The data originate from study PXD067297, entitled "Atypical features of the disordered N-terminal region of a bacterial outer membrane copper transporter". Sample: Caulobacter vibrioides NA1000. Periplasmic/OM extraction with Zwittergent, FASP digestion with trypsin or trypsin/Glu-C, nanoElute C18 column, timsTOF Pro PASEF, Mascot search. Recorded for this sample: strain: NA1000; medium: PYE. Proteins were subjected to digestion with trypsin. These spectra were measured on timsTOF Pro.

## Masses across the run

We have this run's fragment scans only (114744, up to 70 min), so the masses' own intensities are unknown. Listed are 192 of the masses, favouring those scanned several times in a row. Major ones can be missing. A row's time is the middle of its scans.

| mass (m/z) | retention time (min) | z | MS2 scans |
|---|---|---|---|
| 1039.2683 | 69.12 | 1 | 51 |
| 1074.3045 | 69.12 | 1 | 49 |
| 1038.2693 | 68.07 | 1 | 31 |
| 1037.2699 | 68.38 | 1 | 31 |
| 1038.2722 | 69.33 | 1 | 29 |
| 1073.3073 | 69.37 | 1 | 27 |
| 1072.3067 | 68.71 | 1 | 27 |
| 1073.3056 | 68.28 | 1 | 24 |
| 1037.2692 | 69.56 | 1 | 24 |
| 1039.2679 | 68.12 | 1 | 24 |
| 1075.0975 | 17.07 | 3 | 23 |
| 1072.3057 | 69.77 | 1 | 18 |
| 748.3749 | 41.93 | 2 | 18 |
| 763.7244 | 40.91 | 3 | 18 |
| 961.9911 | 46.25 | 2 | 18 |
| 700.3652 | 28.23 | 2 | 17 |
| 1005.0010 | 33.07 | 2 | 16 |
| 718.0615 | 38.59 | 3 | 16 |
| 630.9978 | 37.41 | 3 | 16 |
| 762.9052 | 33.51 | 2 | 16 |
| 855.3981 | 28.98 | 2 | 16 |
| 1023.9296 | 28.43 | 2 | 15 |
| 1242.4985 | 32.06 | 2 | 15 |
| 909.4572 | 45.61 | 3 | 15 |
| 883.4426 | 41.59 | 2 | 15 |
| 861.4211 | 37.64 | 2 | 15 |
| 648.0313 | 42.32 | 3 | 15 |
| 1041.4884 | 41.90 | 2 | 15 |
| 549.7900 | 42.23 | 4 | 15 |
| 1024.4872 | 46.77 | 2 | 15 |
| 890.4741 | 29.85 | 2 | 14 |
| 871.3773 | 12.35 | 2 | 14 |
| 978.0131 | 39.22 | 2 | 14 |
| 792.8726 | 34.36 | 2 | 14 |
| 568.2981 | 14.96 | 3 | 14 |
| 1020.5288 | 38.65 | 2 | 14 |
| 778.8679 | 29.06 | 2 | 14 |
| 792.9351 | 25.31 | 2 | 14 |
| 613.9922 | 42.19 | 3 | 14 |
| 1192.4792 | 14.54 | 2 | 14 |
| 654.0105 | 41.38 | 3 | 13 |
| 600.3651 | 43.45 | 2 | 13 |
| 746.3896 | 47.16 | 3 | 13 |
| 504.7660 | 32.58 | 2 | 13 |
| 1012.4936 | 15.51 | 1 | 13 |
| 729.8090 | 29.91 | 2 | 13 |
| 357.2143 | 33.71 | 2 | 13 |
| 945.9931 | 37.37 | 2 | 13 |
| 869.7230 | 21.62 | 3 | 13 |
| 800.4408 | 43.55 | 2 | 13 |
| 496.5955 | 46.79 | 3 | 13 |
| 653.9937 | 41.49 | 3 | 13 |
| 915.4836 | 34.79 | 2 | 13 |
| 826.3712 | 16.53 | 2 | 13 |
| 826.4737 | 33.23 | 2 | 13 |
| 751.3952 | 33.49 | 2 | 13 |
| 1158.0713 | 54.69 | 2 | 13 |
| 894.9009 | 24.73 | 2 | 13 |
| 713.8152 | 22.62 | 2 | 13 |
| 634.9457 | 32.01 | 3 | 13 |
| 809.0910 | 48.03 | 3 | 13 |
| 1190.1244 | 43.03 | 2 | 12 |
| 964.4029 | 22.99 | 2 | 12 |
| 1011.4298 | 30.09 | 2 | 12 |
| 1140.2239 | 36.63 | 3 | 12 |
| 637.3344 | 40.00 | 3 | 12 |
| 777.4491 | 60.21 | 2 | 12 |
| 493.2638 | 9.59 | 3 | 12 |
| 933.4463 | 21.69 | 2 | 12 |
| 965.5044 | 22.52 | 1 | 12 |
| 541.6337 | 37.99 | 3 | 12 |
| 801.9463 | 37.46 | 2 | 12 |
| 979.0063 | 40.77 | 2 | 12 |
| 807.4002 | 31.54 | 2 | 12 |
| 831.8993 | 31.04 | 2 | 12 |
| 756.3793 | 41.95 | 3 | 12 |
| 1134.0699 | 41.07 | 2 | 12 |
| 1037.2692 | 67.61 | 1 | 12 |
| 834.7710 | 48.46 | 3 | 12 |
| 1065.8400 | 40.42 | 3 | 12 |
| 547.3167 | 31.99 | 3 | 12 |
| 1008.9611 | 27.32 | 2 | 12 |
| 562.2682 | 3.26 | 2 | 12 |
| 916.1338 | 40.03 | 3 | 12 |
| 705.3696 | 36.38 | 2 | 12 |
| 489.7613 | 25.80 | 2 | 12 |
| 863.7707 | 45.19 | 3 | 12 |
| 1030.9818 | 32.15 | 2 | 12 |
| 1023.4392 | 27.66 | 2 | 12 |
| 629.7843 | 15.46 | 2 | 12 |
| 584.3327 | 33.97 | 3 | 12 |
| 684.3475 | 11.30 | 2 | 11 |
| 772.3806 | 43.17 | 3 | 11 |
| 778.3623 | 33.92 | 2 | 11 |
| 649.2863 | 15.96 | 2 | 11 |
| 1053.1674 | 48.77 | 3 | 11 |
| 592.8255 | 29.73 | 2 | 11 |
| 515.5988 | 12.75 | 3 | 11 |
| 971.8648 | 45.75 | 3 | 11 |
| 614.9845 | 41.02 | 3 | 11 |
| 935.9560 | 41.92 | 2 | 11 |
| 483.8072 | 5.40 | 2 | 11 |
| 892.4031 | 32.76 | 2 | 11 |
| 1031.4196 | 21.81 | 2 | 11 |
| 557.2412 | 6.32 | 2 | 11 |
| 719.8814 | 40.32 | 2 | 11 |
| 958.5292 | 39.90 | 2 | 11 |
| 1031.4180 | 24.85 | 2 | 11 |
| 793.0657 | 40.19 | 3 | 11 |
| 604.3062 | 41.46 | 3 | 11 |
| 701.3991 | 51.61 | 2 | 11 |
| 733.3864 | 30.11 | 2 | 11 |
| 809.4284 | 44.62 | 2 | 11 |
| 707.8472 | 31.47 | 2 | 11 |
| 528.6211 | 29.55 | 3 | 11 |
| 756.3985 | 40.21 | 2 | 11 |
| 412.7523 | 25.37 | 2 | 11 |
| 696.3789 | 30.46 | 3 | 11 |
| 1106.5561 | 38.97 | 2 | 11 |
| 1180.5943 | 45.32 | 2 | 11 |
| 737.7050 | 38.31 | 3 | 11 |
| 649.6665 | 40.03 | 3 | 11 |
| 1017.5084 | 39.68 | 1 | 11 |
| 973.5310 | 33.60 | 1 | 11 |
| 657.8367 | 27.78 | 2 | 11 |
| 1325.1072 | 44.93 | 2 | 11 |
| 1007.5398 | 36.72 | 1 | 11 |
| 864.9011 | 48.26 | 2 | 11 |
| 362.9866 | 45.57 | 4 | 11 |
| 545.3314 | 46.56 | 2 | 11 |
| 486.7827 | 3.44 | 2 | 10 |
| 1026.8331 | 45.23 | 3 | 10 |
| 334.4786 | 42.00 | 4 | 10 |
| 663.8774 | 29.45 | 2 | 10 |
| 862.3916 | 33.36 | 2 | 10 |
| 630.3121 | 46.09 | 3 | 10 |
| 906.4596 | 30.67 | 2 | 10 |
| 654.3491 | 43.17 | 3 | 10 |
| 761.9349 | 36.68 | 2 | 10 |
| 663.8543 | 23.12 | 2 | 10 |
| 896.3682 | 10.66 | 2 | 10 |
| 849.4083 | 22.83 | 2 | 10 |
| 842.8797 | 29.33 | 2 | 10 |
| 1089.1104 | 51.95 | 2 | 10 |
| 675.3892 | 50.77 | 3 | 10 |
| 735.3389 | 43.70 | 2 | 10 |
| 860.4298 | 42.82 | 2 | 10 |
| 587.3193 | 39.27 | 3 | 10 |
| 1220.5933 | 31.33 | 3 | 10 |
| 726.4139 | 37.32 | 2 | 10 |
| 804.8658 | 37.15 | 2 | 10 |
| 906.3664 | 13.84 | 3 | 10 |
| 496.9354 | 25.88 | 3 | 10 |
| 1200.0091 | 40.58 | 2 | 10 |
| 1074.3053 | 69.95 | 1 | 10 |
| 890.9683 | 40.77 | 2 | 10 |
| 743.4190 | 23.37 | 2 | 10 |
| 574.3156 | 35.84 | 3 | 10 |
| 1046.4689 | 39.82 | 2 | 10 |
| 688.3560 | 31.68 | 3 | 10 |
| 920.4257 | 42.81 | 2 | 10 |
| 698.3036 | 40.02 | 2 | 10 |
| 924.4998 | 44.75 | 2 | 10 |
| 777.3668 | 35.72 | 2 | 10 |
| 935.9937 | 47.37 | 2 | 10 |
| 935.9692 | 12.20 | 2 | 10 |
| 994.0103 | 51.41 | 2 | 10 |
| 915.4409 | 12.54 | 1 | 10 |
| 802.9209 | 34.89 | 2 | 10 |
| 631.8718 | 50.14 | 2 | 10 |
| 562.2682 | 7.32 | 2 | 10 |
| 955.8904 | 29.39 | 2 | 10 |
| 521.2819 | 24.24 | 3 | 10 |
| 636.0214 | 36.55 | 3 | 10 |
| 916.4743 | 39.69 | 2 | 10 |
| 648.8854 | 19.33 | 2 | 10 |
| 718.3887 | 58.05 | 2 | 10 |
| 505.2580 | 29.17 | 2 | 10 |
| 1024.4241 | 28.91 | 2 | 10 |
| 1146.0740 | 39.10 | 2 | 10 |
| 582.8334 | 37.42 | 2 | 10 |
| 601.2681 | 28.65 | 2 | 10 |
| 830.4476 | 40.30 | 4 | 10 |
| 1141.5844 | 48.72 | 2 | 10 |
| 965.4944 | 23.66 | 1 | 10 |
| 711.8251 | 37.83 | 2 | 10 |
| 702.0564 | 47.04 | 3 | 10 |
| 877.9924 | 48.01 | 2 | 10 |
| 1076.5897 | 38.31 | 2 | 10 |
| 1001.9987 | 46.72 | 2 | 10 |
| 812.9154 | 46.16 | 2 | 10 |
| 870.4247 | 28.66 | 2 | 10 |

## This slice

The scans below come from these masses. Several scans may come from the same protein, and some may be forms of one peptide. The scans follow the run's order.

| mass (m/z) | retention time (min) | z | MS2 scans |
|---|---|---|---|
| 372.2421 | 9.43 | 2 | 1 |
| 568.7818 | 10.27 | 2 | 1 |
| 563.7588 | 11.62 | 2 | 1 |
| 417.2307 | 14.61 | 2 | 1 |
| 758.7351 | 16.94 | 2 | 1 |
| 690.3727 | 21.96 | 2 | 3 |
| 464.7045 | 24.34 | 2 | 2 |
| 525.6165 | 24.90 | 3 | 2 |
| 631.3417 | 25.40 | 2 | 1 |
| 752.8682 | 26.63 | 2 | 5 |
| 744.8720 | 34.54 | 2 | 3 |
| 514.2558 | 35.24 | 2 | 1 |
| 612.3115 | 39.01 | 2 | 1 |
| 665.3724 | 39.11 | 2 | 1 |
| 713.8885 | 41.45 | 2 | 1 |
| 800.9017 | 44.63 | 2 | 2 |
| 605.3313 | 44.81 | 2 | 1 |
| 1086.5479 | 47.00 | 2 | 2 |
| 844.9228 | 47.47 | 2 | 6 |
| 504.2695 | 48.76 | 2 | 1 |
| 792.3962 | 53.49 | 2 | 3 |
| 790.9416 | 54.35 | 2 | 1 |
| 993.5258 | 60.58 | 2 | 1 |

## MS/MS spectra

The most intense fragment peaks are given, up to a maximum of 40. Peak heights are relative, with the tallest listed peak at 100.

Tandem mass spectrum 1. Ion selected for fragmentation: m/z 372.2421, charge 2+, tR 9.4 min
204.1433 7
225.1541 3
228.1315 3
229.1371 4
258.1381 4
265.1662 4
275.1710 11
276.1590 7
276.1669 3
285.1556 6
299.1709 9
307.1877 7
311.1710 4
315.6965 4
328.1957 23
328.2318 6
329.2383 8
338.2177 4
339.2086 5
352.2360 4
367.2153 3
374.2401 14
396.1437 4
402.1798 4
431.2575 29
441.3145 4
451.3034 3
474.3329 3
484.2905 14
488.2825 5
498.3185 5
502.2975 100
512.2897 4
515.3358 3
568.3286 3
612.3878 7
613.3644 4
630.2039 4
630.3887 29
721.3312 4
Interpretation: LKAGVAGK (prob. 0.99)
Source protein: Large ribosomal subunit protein bL35 (rpmI, B8H309)
Interpreted peaks: 275.1710 is y3, 374.2401 is y4, 431.2575 is y5, 502.2975 is y6, 630.3887 is y7, 315.6965 is y7++, 613.3644 is y7-NH3, 307.1877 is y7-NH3++, 352.2360 is b4-H2O, 451.3034 is b5-H2O, 228.1315 is AGV internal, 285.1556 is GVAG internal, 299.1709 is AGVA internal

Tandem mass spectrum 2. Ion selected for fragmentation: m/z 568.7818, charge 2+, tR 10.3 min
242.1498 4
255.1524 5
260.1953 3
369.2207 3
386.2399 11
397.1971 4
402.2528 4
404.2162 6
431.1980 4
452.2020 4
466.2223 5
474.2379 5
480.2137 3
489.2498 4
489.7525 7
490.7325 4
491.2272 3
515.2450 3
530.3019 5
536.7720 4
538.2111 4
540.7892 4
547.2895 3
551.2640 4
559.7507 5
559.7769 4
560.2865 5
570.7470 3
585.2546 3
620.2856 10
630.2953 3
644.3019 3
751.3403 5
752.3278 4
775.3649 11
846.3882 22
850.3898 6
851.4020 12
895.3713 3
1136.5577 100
Interpretation: GTKVMSEADAK (prob. 0.99)
Source protein: Large ribosomal subunit protein bL35 (rpmI, B8H309)
Interpreted peaks: 404.2162 is y4, 620.2856 is y6, 751.3403 is y7, 850.3898 is y8, 489.7525 is y9++, 386.2399 is b4, 515.2450 is y5-H2O, 559.7769 is prec-H2O++, 1136.5577 is prec

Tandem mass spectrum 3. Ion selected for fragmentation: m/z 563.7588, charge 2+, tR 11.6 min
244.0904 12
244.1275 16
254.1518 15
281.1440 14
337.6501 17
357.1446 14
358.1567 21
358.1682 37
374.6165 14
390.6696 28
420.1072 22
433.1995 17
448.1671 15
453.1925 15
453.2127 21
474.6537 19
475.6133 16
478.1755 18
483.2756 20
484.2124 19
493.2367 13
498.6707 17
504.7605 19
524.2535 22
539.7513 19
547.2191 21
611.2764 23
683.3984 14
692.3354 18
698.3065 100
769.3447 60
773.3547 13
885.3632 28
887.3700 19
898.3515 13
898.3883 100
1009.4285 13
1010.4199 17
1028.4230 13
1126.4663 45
Interpretation: VEEASSAYDR (prob. 0.90)
Source protein: RNA polymerase sigma factor (CCNA_00393, A0A0H3C6Q7)
Interpreted peaks: 453.2127 is y3, 611.2764 is y5, 698.3065 is y6, 769.3447 is y7, 898.3883 is y8, 358.1567 is b3, 1009.4285 is y9-H2O

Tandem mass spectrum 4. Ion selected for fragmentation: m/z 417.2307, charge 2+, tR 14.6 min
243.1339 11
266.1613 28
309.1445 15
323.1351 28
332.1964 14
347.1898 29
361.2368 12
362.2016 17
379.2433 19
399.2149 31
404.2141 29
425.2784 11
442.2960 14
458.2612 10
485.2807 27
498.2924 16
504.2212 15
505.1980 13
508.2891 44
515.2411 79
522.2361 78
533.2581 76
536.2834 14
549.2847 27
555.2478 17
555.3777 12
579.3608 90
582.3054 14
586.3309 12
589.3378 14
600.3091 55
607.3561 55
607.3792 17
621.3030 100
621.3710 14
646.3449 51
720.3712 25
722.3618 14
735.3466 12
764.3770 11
Interpretation: LVVC[Carbamidomethyl]TNK (prob. 0.80)
Source protein: Phosphoglycolate phosphatase (gph, Q9A5Z2), if the peptide is right
Interpreted peaks: 362.2016 is y3, 522.2361 is y4, 621.3030 is y5, 720.3712 is y6, 504.2212 is y4-H2O, 505.1980 is y4-NH3

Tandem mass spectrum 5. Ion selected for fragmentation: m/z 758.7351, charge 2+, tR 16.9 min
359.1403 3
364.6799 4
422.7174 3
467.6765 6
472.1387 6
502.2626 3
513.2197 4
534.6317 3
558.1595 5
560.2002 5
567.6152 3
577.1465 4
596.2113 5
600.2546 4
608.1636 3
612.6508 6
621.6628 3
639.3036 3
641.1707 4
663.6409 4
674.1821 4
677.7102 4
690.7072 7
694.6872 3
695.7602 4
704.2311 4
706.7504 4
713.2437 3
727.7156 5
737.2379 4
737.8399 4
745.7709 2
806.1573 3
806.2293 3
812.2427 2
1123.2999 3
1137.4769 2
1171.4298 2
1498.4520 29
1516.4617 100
Interpretation: not identified

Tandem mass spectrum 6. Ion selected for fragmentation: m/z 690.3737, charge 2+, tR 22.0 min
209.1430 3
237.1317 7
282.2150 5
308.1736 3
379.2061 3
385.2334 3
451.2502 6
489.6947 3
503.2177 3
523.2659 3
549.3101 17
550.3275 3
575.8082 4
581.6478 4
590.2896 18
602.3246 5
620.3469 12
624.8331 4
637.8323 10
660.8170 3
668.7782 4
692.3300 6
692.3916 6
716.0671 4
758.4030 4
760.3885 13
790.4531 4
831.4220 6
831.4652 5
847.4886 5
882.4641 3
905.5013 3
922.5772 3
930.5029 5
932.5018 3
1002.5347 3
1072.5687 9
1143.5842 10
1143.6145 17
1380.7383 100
Interpretation: HVAAAVAAVGGDVSR (prob. 0.99)
Source protein: Phosphoglycolate phosphatase (gph, Q9A5Z2)
Interpreted peaks: 590.2896 is y6, 760.3885 is y8, 831.4220 is y9, 930.5029 is y10, 1072.5687 is y12, 1143.6145 is y13, 237.1317 is b2, 308.1736 is b3, 379.2061 is b4, 549.3101 is b6, 620.3469 is b7, 790.4531 is b9, 847.4886 is b10, 209.1430 is a2

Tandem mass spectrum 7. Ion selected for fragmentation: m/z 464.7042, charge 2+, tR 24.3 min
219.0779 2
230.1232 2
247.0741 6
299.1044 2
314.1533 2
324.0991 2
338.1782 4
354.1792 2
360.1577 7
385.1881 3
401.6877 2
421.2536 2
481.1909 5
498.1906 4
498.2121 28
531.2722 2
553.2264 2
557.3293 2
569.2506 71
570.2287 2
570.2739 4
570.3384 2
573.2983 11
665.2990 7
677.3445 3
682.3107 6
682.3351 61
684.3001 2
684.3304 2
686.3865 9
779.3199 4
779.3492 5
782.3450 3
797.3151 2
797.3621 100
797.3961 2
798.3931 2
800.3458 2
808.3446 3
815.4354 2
Interpretation: unknown

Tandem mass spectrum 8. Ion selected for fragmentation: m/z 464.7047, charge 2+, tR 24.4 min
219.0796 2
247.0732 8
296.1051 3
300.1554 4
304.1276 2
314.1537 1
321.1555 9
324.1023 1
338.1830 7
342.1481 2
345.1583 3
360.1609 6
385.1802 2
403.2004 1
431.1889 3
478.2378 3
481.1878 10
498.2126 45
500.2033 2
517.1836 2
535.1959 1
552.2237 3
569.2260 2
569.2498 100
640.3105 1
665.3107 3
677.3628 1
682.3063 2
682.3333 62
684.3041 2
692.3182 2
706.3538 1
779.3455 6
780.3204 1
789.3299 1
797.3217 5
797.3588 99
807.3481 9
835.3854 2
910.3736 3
Interpretation: unidentified

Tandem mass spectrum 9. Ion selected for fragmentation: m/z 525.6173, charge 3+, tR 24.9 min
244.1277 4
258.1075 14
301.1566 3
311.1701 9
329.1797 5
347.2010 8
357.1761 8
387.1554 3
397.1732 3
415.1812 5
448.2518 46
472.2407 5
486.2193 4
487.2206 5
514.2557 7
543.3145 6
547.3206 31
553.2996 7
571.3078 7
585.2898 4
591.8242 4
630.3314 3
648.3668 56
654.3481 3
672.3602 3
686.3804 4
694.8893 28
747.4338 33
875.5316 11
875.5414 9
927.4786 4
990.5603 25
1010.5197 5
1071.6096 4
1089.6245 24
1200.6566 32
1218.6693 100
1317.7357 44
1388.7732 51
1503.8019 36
Interpretation: not identified

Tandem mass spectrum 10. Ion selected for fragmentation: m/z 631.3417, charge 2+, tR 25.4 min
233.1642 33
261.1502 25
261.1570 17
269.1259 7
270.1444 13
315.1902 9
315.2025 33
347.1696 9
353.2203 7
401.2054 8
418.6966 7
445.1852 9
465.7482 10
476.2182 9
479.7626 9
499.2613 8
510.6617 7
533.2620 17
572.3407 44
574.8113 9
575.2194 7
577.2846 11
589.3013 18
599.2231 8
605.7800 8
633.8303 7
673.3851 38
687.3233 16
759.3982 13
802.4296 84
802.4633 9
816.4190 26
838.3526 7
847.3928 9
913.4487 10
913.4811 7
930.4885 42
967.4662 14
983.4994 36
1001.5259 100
Interpretation: LFAQETGVTPAK (prob. 0.99)
Source protein: AraC-family transcriptional regulator (CCNA_03054, A0A0H3CC52)
Interpreted peaks: 315.2025 is y3, 572.3407 is y6, 673.3851 is y7, 802.4296 is y8, 930.4885 is y9, 465.7482 is y9++, 1001.5259 is y10, 261.1570 is b2, 589.3013 is b5, 233.1642 is a2, 270.1444 is TPA internal, 347.1696 is FAQ internal

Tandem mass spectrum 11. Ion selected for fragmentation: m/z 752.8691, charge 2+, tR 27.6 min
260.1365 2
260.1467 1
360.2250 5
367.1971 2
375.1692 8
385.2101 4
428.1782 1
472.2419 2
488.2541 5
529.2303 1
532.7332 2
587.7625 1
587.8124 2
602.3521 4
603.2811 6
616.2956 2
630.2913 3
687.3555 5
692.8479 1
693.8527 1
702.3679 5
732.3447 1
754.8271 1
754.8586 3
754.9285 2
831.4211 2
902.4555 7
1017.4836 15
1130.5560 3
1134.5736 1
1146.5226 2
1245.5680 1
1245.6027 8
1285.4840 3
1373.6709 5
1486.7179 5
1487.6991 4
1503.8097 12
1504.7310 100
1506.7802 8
Interpretation: AVM[Oxidation]IGDSVNDALGAR (prob. 0.60)
Source protein: Phosphoglycolate phosphatase (gph, Q9A5Z2), if the peptide is right
Interpreted peaks: 902.4555 is y9, 1017.4836 is y10, 488.2541 is b5, 603.2811 is b6

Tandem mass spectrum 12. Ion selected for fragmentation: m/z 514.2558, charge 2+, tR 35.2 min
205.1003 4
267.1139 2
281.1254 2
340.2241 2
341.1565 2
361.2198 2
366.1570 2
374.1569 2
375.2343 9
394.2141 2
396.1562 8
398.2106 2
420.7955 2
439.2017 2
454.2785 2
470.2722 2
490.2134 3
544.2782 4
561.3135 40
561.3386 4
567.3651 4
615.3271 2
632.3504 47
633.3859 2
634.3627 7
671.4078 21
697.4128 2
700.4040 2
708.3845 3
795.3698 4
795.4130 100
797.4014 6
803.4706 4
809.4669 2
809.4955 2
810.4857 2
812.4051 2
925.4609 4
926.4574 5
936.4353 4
Interpretation: TMYAWSIR (prob. 0.99)
Source protein: Alcohol dehydrogenase (CCNA_03181, A0A0H3CCH1)
Interpreted peaks: 375.2343 is y3, 561.3135 is y4, 632.3504 is y5, 795.4130 is y6, 398.2106 is y6++, 926.4574 is y7, 396.1562 is b3, 615.3271 is y5-NH3, 205.1003 is a2

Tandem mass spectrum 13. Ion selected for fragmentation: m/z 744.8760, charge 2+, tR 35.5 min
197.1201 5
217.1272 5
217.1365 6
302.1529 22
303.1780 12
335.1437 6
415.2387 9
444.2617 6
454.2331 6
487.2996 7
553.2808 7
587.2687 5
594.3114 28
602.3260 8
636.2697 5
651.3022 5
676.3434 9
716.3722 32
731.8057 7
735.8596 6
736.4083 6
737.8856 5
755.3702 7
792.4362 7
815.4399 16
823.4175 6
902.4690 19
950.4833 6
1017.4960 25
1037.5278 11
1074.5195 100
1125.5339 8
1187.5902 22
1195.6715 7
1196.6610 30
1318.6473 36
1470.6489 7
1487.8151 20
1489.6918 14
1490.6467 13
Interpretation: AVMIGDSVNDALGAR (prob. 0.99)
Source protein: Phosphoglycolate phosphatase (gph, Q9A5Z2)
Interpreted peaks: 303.1780 is y3, 487.2996 is y5, 602.3260 is y6, 716.3722 is y7, 815.4399 is y8, 902.4690 is y9, 1017.4960 is y10, 1074.5195 is y11, 1187.5902 is y12, 594.3114 is y12++, 1318.6473 is y13, 302.1529 is b3, 415.2387 is b4, 755.3702 is b8-H2O

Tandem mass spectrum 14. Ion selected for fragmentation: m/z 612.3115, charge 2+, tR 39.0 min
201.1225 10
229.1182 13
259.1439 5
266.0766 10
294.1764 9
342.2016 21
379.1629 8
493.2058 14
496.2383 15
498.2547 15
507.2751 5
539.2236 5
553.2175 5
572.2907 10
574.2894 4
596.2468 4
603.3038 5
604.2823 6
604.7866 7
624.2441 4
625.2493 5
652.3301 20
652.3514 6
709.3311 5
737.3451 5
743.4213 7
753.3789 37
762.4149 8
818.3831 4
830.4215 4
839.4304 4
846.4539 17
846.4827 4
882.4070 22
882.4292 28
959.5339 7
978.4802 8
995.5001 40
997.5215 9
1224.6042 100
Interpretation: DLLETGVSDFK (prob. 0.99)
Source protein: Pyrimidine monooxygenase RutA (rutA, B8H1Q4)
Interpreted peaks: 294.1764 is y2, 496.2383 is y4, 652.3301 is y6, 753.3789 is y7, 882.4292 is y8, 995.5001 is y9, 498.2547 is y9++, 229.1182 is b2, 342.2016 is b3, 572.2907 is b5, 978.4802 is y9-NH3, 201.1225 is a2, 603.3038 is prec-H2O++

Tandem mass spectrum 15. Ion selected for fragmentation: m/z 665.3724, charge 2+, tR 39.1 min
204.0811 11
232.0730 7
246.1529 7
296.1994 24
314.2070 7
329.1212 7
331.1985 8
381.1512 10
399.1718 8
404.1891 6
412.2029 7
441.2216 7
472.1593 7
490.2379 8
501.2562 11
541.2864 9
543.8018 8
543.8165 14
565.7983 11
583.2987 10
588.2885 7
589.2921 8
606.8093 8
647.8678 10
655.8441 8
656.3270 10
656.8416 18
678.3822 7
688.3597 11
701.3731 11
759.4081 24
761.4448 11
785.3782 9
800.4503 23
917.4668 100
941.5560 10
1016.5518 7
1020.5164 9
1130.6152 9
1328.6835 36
Interpretation: VTLVGTADVLDAR (prob. 0.90)
Source protein: DUF2147 domain-containing protein (CCNA_03949, A0A0H3J445)
Interpreted peaks: 246.1529 is y2, 688.3597 is y6, 759.4081 is y7, 917.4668 is y9, 1016.5518 is y10, 314.2070 is b3, 296.1994 is b3-H2O

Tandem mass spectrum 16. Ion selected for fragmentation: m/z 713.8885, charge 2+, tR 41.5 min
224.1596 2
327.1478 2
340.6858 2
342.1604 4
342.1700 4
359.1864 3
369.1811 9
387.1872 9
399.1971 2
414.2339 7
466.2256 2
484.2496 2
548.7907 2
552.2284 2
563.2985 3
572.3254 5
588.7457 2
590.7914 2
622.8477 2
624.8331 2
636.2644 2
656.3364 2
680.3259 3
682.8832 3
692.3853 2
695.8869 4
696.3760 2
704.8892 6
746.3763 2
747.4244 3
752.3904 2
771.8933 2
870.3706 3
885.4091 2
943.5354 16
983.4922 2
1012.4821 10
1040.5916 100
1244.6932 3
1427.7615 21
Interpretation: PSTTPPVAIIMGSR (prob. 0.90)
Source protein: N5-carboxyaminoimidazole ribonucleotide mutase (purE, A0A0H3CC72)
Interpreted peaks: 563.2985 is y5, 747.4244 is y7, 943.5354 is y9, 1040.5916 is y10, 387.1872 is b4, 484.2496 is b5, 369.1811 is b4-H2O, 466.2256 is b5-H2O, 704.8892 is prec-H2O++

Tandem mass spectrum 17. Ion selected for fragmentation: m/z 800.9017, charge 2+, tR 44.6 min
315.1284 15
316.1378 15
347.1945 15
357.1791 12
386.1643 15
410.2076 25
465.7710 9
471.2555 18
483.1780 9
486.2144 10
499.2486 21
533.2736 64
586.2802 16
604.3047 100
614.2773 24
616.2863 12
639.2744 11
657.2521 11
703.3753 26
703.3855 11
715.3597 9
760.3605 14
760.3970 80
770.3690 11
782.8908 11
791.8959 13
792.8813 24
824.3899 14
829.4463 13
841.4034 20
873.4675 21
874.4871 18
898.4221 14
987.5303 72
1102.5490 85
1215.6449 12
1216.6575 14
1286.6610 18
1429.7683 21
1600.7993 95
Interpretation: GAADALDNLGVAWEAK (prob. 0.99)
Source protein: N5-carboxyaminoimidazole ribonucleotide mutase (purE, A0A0H3CC72)
Interpreted peaks: 347.1945 is y3, 533.2736 is y4, 604.3047 is y5, 703.3753 is y6, 760.3970 is y7, 873.4675 is y8, 987.5303 is y9, 1102.5490 is y10, 1215.6449 is y11, 1286.6610 is y12, 315.1284 is b4, 386.1643 is b5, 499.2486 is b6, 614.2773 is b7, 841.4034 is b9, 898.4221 is b10, 824.3899 is b9-NH3, 471.2555 is a6, 586.2802 is a7, 791.8959 is prec-H2O++, 1600.7993 is prec, 1216.6575 is y11 isotope

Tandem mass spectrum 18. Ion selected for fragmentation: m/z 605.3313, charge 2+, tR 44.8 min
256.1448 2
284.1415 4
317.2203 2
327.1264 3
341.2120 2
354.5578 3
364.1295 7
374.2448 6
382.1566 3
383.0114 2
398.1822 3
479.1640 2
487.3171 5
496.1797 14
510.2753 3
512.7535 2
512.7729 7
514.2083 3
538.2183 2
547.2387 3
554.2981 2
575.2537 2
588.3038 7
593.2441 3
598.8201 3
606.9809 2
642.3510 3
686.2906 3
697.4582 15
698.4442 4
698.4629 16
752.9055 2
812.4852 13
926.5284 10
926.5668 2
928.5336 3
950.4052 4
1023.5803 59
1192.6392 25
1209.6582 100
Interpretation: WPNDPLLGGLK (prob. 0.99)
Source protein: biotin--[biotin carboxyl-carrier protein] ligase (CCNA_02014, A0A0H3C9M0)
Interpreted peaks: 317.2203 is y3, 374.2448 is y4, 487.3171 is y5, 697.4582 is y7, 812.4852 is y8, 926.5284 is y9, 1023.5803 is y10, 284.1415 is b2, 398.1822 is b3, 496.1797 is b4-NH3, 256.1448 is a2, 1209.6582 is prec, 327.1264 is PND internal

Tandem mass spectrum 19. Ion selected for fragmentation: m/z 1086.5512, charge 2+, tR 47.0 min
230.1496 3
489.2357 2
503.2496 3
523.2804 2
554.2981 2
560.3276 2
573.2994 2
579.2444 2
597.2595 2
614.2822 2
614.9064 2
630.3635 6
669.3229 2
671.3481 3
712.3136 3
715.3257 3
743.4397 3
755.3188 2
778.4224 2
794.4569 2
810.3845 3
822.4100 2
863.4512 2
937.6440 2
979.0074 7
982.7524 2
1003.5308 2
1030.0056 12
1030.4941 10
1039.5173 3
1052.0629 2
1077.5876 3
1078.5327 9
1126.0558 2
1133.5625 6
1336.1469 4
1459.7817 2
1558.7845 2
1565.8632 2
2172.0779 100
Interpretation: no confident match

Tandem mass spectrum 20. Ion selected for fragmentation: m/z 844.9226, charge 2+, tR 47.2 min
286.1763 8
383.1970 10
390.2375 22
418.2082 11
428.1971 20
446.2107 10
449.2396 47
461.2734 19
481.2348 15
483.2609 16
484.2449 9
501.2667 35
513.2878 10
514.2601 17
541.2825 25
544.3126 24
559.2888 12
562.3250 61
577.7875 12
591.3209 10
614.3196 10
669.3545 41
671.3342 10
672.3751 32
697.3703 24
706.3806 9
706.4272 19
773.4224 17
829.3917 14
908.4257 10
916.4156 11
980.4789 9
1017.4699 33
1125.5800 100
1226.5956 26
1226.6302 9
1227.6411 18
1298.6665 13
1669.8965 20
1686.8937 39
Interpretation: AC[Carbamidomethyl]ITLLTSC[Carbamidomethyl]PAPNTGL (prob. 0.90)
Source protein: Phosphoglycolate phosphatase (gph, Q9A5Z2)
Interpreted peaks: 501.2667 is y5, 669.3545 is y7, 829.3917 is y8, 916.4156 is y9, 1017.4699 is y10, 446.2107 is b4, 559.2888 is b5, 672.3751 is b6, 773.4224 is b7, 483.2609 is y5-H2O, 484.2449 is y5-NH3, 1226.5956 is y12-NH3, 428.1971 is b4-H2O, 541.2825 is b5-H2O
Probably co-isolated: YLIATPDPDAVLEAAK [z=2] - 390.2375 is b3, 461.2734 is b4, 562.3250 is b5, 1125.5800 is y11, 1226.6302 is y12

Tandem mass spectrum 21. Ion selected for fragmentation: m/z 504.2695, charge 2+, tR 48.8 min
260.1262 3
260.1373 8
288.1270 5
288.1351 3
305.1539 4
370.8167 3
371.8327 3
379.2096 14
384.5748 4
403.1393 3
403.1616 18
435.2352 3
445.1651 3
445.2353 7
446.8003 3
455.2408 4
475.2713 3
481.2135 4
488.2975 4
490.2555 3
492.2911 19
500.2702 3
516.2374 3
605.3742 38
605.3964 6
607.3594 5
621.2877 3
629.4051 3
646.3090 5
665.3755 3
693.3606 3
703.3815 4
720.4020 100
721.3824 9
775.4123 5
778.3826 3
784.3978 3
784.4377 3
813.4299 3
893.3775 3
Interpretation: TWDILGFR (prob. 0.99)
Source protein: biotin--[biotin carboxyl-carrier protein] ligase (CCNA_02014, A0A0H3C9M0)
Interpreted peaks: 379.2096 is y3, 492.2911 is y4, 605.3742 is y5, 720.4020 is y6, 288.1351 is b2, 403.1616 is b3, 516.2374 is b4, 475.2713 is y4-NH3, 703.3815 is y6-NH3, 445.2353 is y7-NH3++, 260.1373 is a2

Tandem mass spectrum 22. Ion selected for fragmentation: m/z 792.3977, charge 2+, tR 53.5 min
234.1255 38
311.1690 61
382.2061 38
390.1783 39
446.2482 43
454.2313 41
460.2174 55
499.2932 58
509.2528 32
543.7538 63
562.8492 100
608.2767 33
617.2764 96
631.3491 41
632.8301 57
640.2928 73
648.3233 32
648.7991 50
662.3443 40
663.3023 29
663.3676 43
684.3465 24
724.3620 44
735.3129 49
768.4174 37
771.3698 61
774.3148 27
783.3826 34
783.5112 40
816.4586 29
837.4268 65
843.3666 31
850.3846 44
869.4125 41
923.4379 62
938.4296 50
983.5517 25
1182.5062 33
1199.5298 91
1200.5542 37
Interpretation: unidentified

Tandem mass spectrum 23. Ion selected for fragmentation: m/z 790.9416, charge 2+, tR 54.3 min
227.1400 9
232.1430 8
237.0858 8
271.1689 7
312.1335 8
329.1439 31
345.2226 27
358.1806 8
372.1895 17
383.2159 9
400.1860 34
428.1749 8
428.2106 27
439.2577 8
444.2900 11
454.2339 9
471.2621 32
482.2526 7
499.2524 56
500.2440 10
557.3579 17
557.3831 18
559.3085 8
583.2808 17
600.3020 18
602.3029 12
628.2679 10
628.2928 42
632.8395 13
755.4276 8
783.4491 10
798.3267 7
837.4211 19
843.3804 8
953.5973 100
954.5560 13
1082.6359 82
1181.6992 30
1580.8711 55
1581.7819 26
Interpretation: AEAGAVEPLWLVGLR (prob. 0.99)
Source protein: biotin--[biotin carboxyl-carrier protein] ligase (CCNA_02014, A0A0H3C9M0)
Interpreted peaks: 345.2226 is y3, 444.2900 is y4, 557.3831 is y5, 953.5973 is y8, 1082.6359 is y9, 1181.6992 is y10, 755.4276 is y14++, 329.1439 is b4, 400.1860 is b5, 499.2524 is b6, 628.2928 is b7, 372.1895 is a5, 600.3020 is a7, 1580.8711 is prec, 439.2577 is VEPL internal

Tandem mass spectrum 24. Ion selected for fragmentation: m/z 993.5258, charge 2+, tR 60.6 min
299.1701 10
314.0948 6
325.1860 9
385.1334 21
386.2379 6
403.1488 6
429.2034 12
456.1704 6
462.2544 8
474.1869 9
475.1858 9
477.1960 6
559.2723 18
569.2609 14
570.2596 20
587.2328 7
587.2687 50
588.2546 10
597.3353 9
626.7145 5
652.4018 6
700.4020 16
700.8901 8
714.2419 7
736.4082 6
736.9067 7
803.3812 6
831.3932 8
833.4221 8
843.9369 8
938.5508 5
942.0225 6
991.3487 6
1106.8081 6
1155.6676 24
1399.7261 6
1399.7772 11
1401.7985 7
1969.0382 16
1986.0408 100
Interpretation: IADESAPFPGVVEVLSDLK (prob. 0.90)
Source protein: Phosphoglycolate phosphatase (gph, Q9A5Z2)
Interpreted peaks: 462.2544 is y4, 1155.6676 is y11, 1399.7772 is y13, 700.4020 is y13++, 843.9369 is y16++, 429.2034 is b4, 587.2687 is b6, 831.3932 is b8, 569.2609 is b6-H2O, 559.2723 is a6, 1986.0408 is prec, 403.1488 is ADES internal

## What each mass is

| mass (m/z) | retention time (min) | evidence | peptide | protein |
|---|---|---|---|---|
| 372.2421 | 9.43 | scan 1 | LKAGVAGK | rpmI |
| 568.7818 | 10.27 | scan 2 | GTKVMSEADAK | rpmI |
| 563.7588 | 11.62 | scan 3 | VEEASSAYDR | RNA polymerase sigma factor (A0A0H3C6Q7) |
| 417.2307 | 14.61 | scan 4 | LVVC[Carbamidomethyl]TNK (uncertain) | gph, if the peptide is right |
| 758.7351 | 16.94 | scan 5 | no label | - |
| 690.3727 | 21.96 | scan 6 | HVAAAVAAVGGDVSR | gph |
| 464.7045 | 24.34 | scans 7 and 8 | no label | - |
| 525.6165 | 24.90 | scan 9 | no label | - |
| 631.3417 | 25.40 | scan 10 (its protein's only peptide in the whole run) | LFAQETGVTPAK | AraC-family transcriptional regulator (A0A0H3CC52) (rests on one peptide) |
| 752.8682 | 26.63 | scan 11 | AVM[Oxidation]IGDSVNDALGAR (uncertain) | gph, if the peptide is right |
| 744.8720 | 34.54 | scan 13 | AVMIGDSVNDALGAR | gph |
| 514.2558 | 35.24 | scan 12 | TMYAWSIR | Alcohol dehydrogenase (A0A0H3CCH1) |
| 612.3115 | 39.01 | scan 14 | DLLETGVSDFK | rutA |
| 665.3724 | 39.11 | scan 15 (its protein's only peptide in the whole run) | VTLVGTADVLDAR | DUF2147 domain-containing protein (A0A0H3J445) (rests on one peptide) |
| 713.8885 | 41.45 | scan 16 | PSTTPPVAIIMGSR | purE |
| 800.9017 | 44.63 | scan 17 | GAADALDNLGVAWEAK | purE |
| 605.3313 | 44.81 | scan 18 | WPNDPLLGGLK | biotin--[biotin carboxyl-carrier protein] ligase (A0A0H3C9M0) |
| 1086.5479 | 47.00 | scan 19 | no label | - |
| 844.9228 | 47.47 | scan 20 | AC[Carbamidomethyl]ITLLTSC[Carbamidomethyl]PAPNTGL | gph |
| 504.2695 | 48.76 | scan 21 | TWDILGFR | biotin--[biotin carboxyl-carrier protein] ligase (A0A0H3C9M0) |
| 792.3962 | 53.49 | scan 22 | no label | - |
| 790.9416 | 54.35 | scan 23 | AEAGAVEPLWLVGLR | biotin--[biotin carboxyl-carrier protein] ligase (A0A0H3C9M0) |
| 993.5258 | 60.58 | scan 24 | IADESAPFPGVVEVLSDLK | gph |

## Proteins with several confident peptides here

- Scans 1 and 2: 2 peptides of Large ribosomal subunit protein bL35 (rpmI, B8H309). These scans cover residues 22-29 and 46-56 of its 66 residues.
- Scans 6, 13, 20 and 24: 4 peptides of Phosphoglycolate phosphatase (gph, Q9A5Z2). These scans cover residues 91-109, 157-186 and 222-237 of its 237 residues. Scans 4 and 11 may belong here too.
- Scans 16 and 17: 2 peptides of N5-carboxyaminoimidazole ribonucleotide mutase (purE, A0A0H3CC72). These scans cover residues 2-15 and 23-38 of its 163 residues.
- Scans 18, 21 and 23: 3 peptides of biotin--[biotin carboxyl-carrier protein] ligase (CCNA_02014, A0A0H3C9M0). These scans cover residues 29-43, 105-115 and 182-189 of its 250 residues.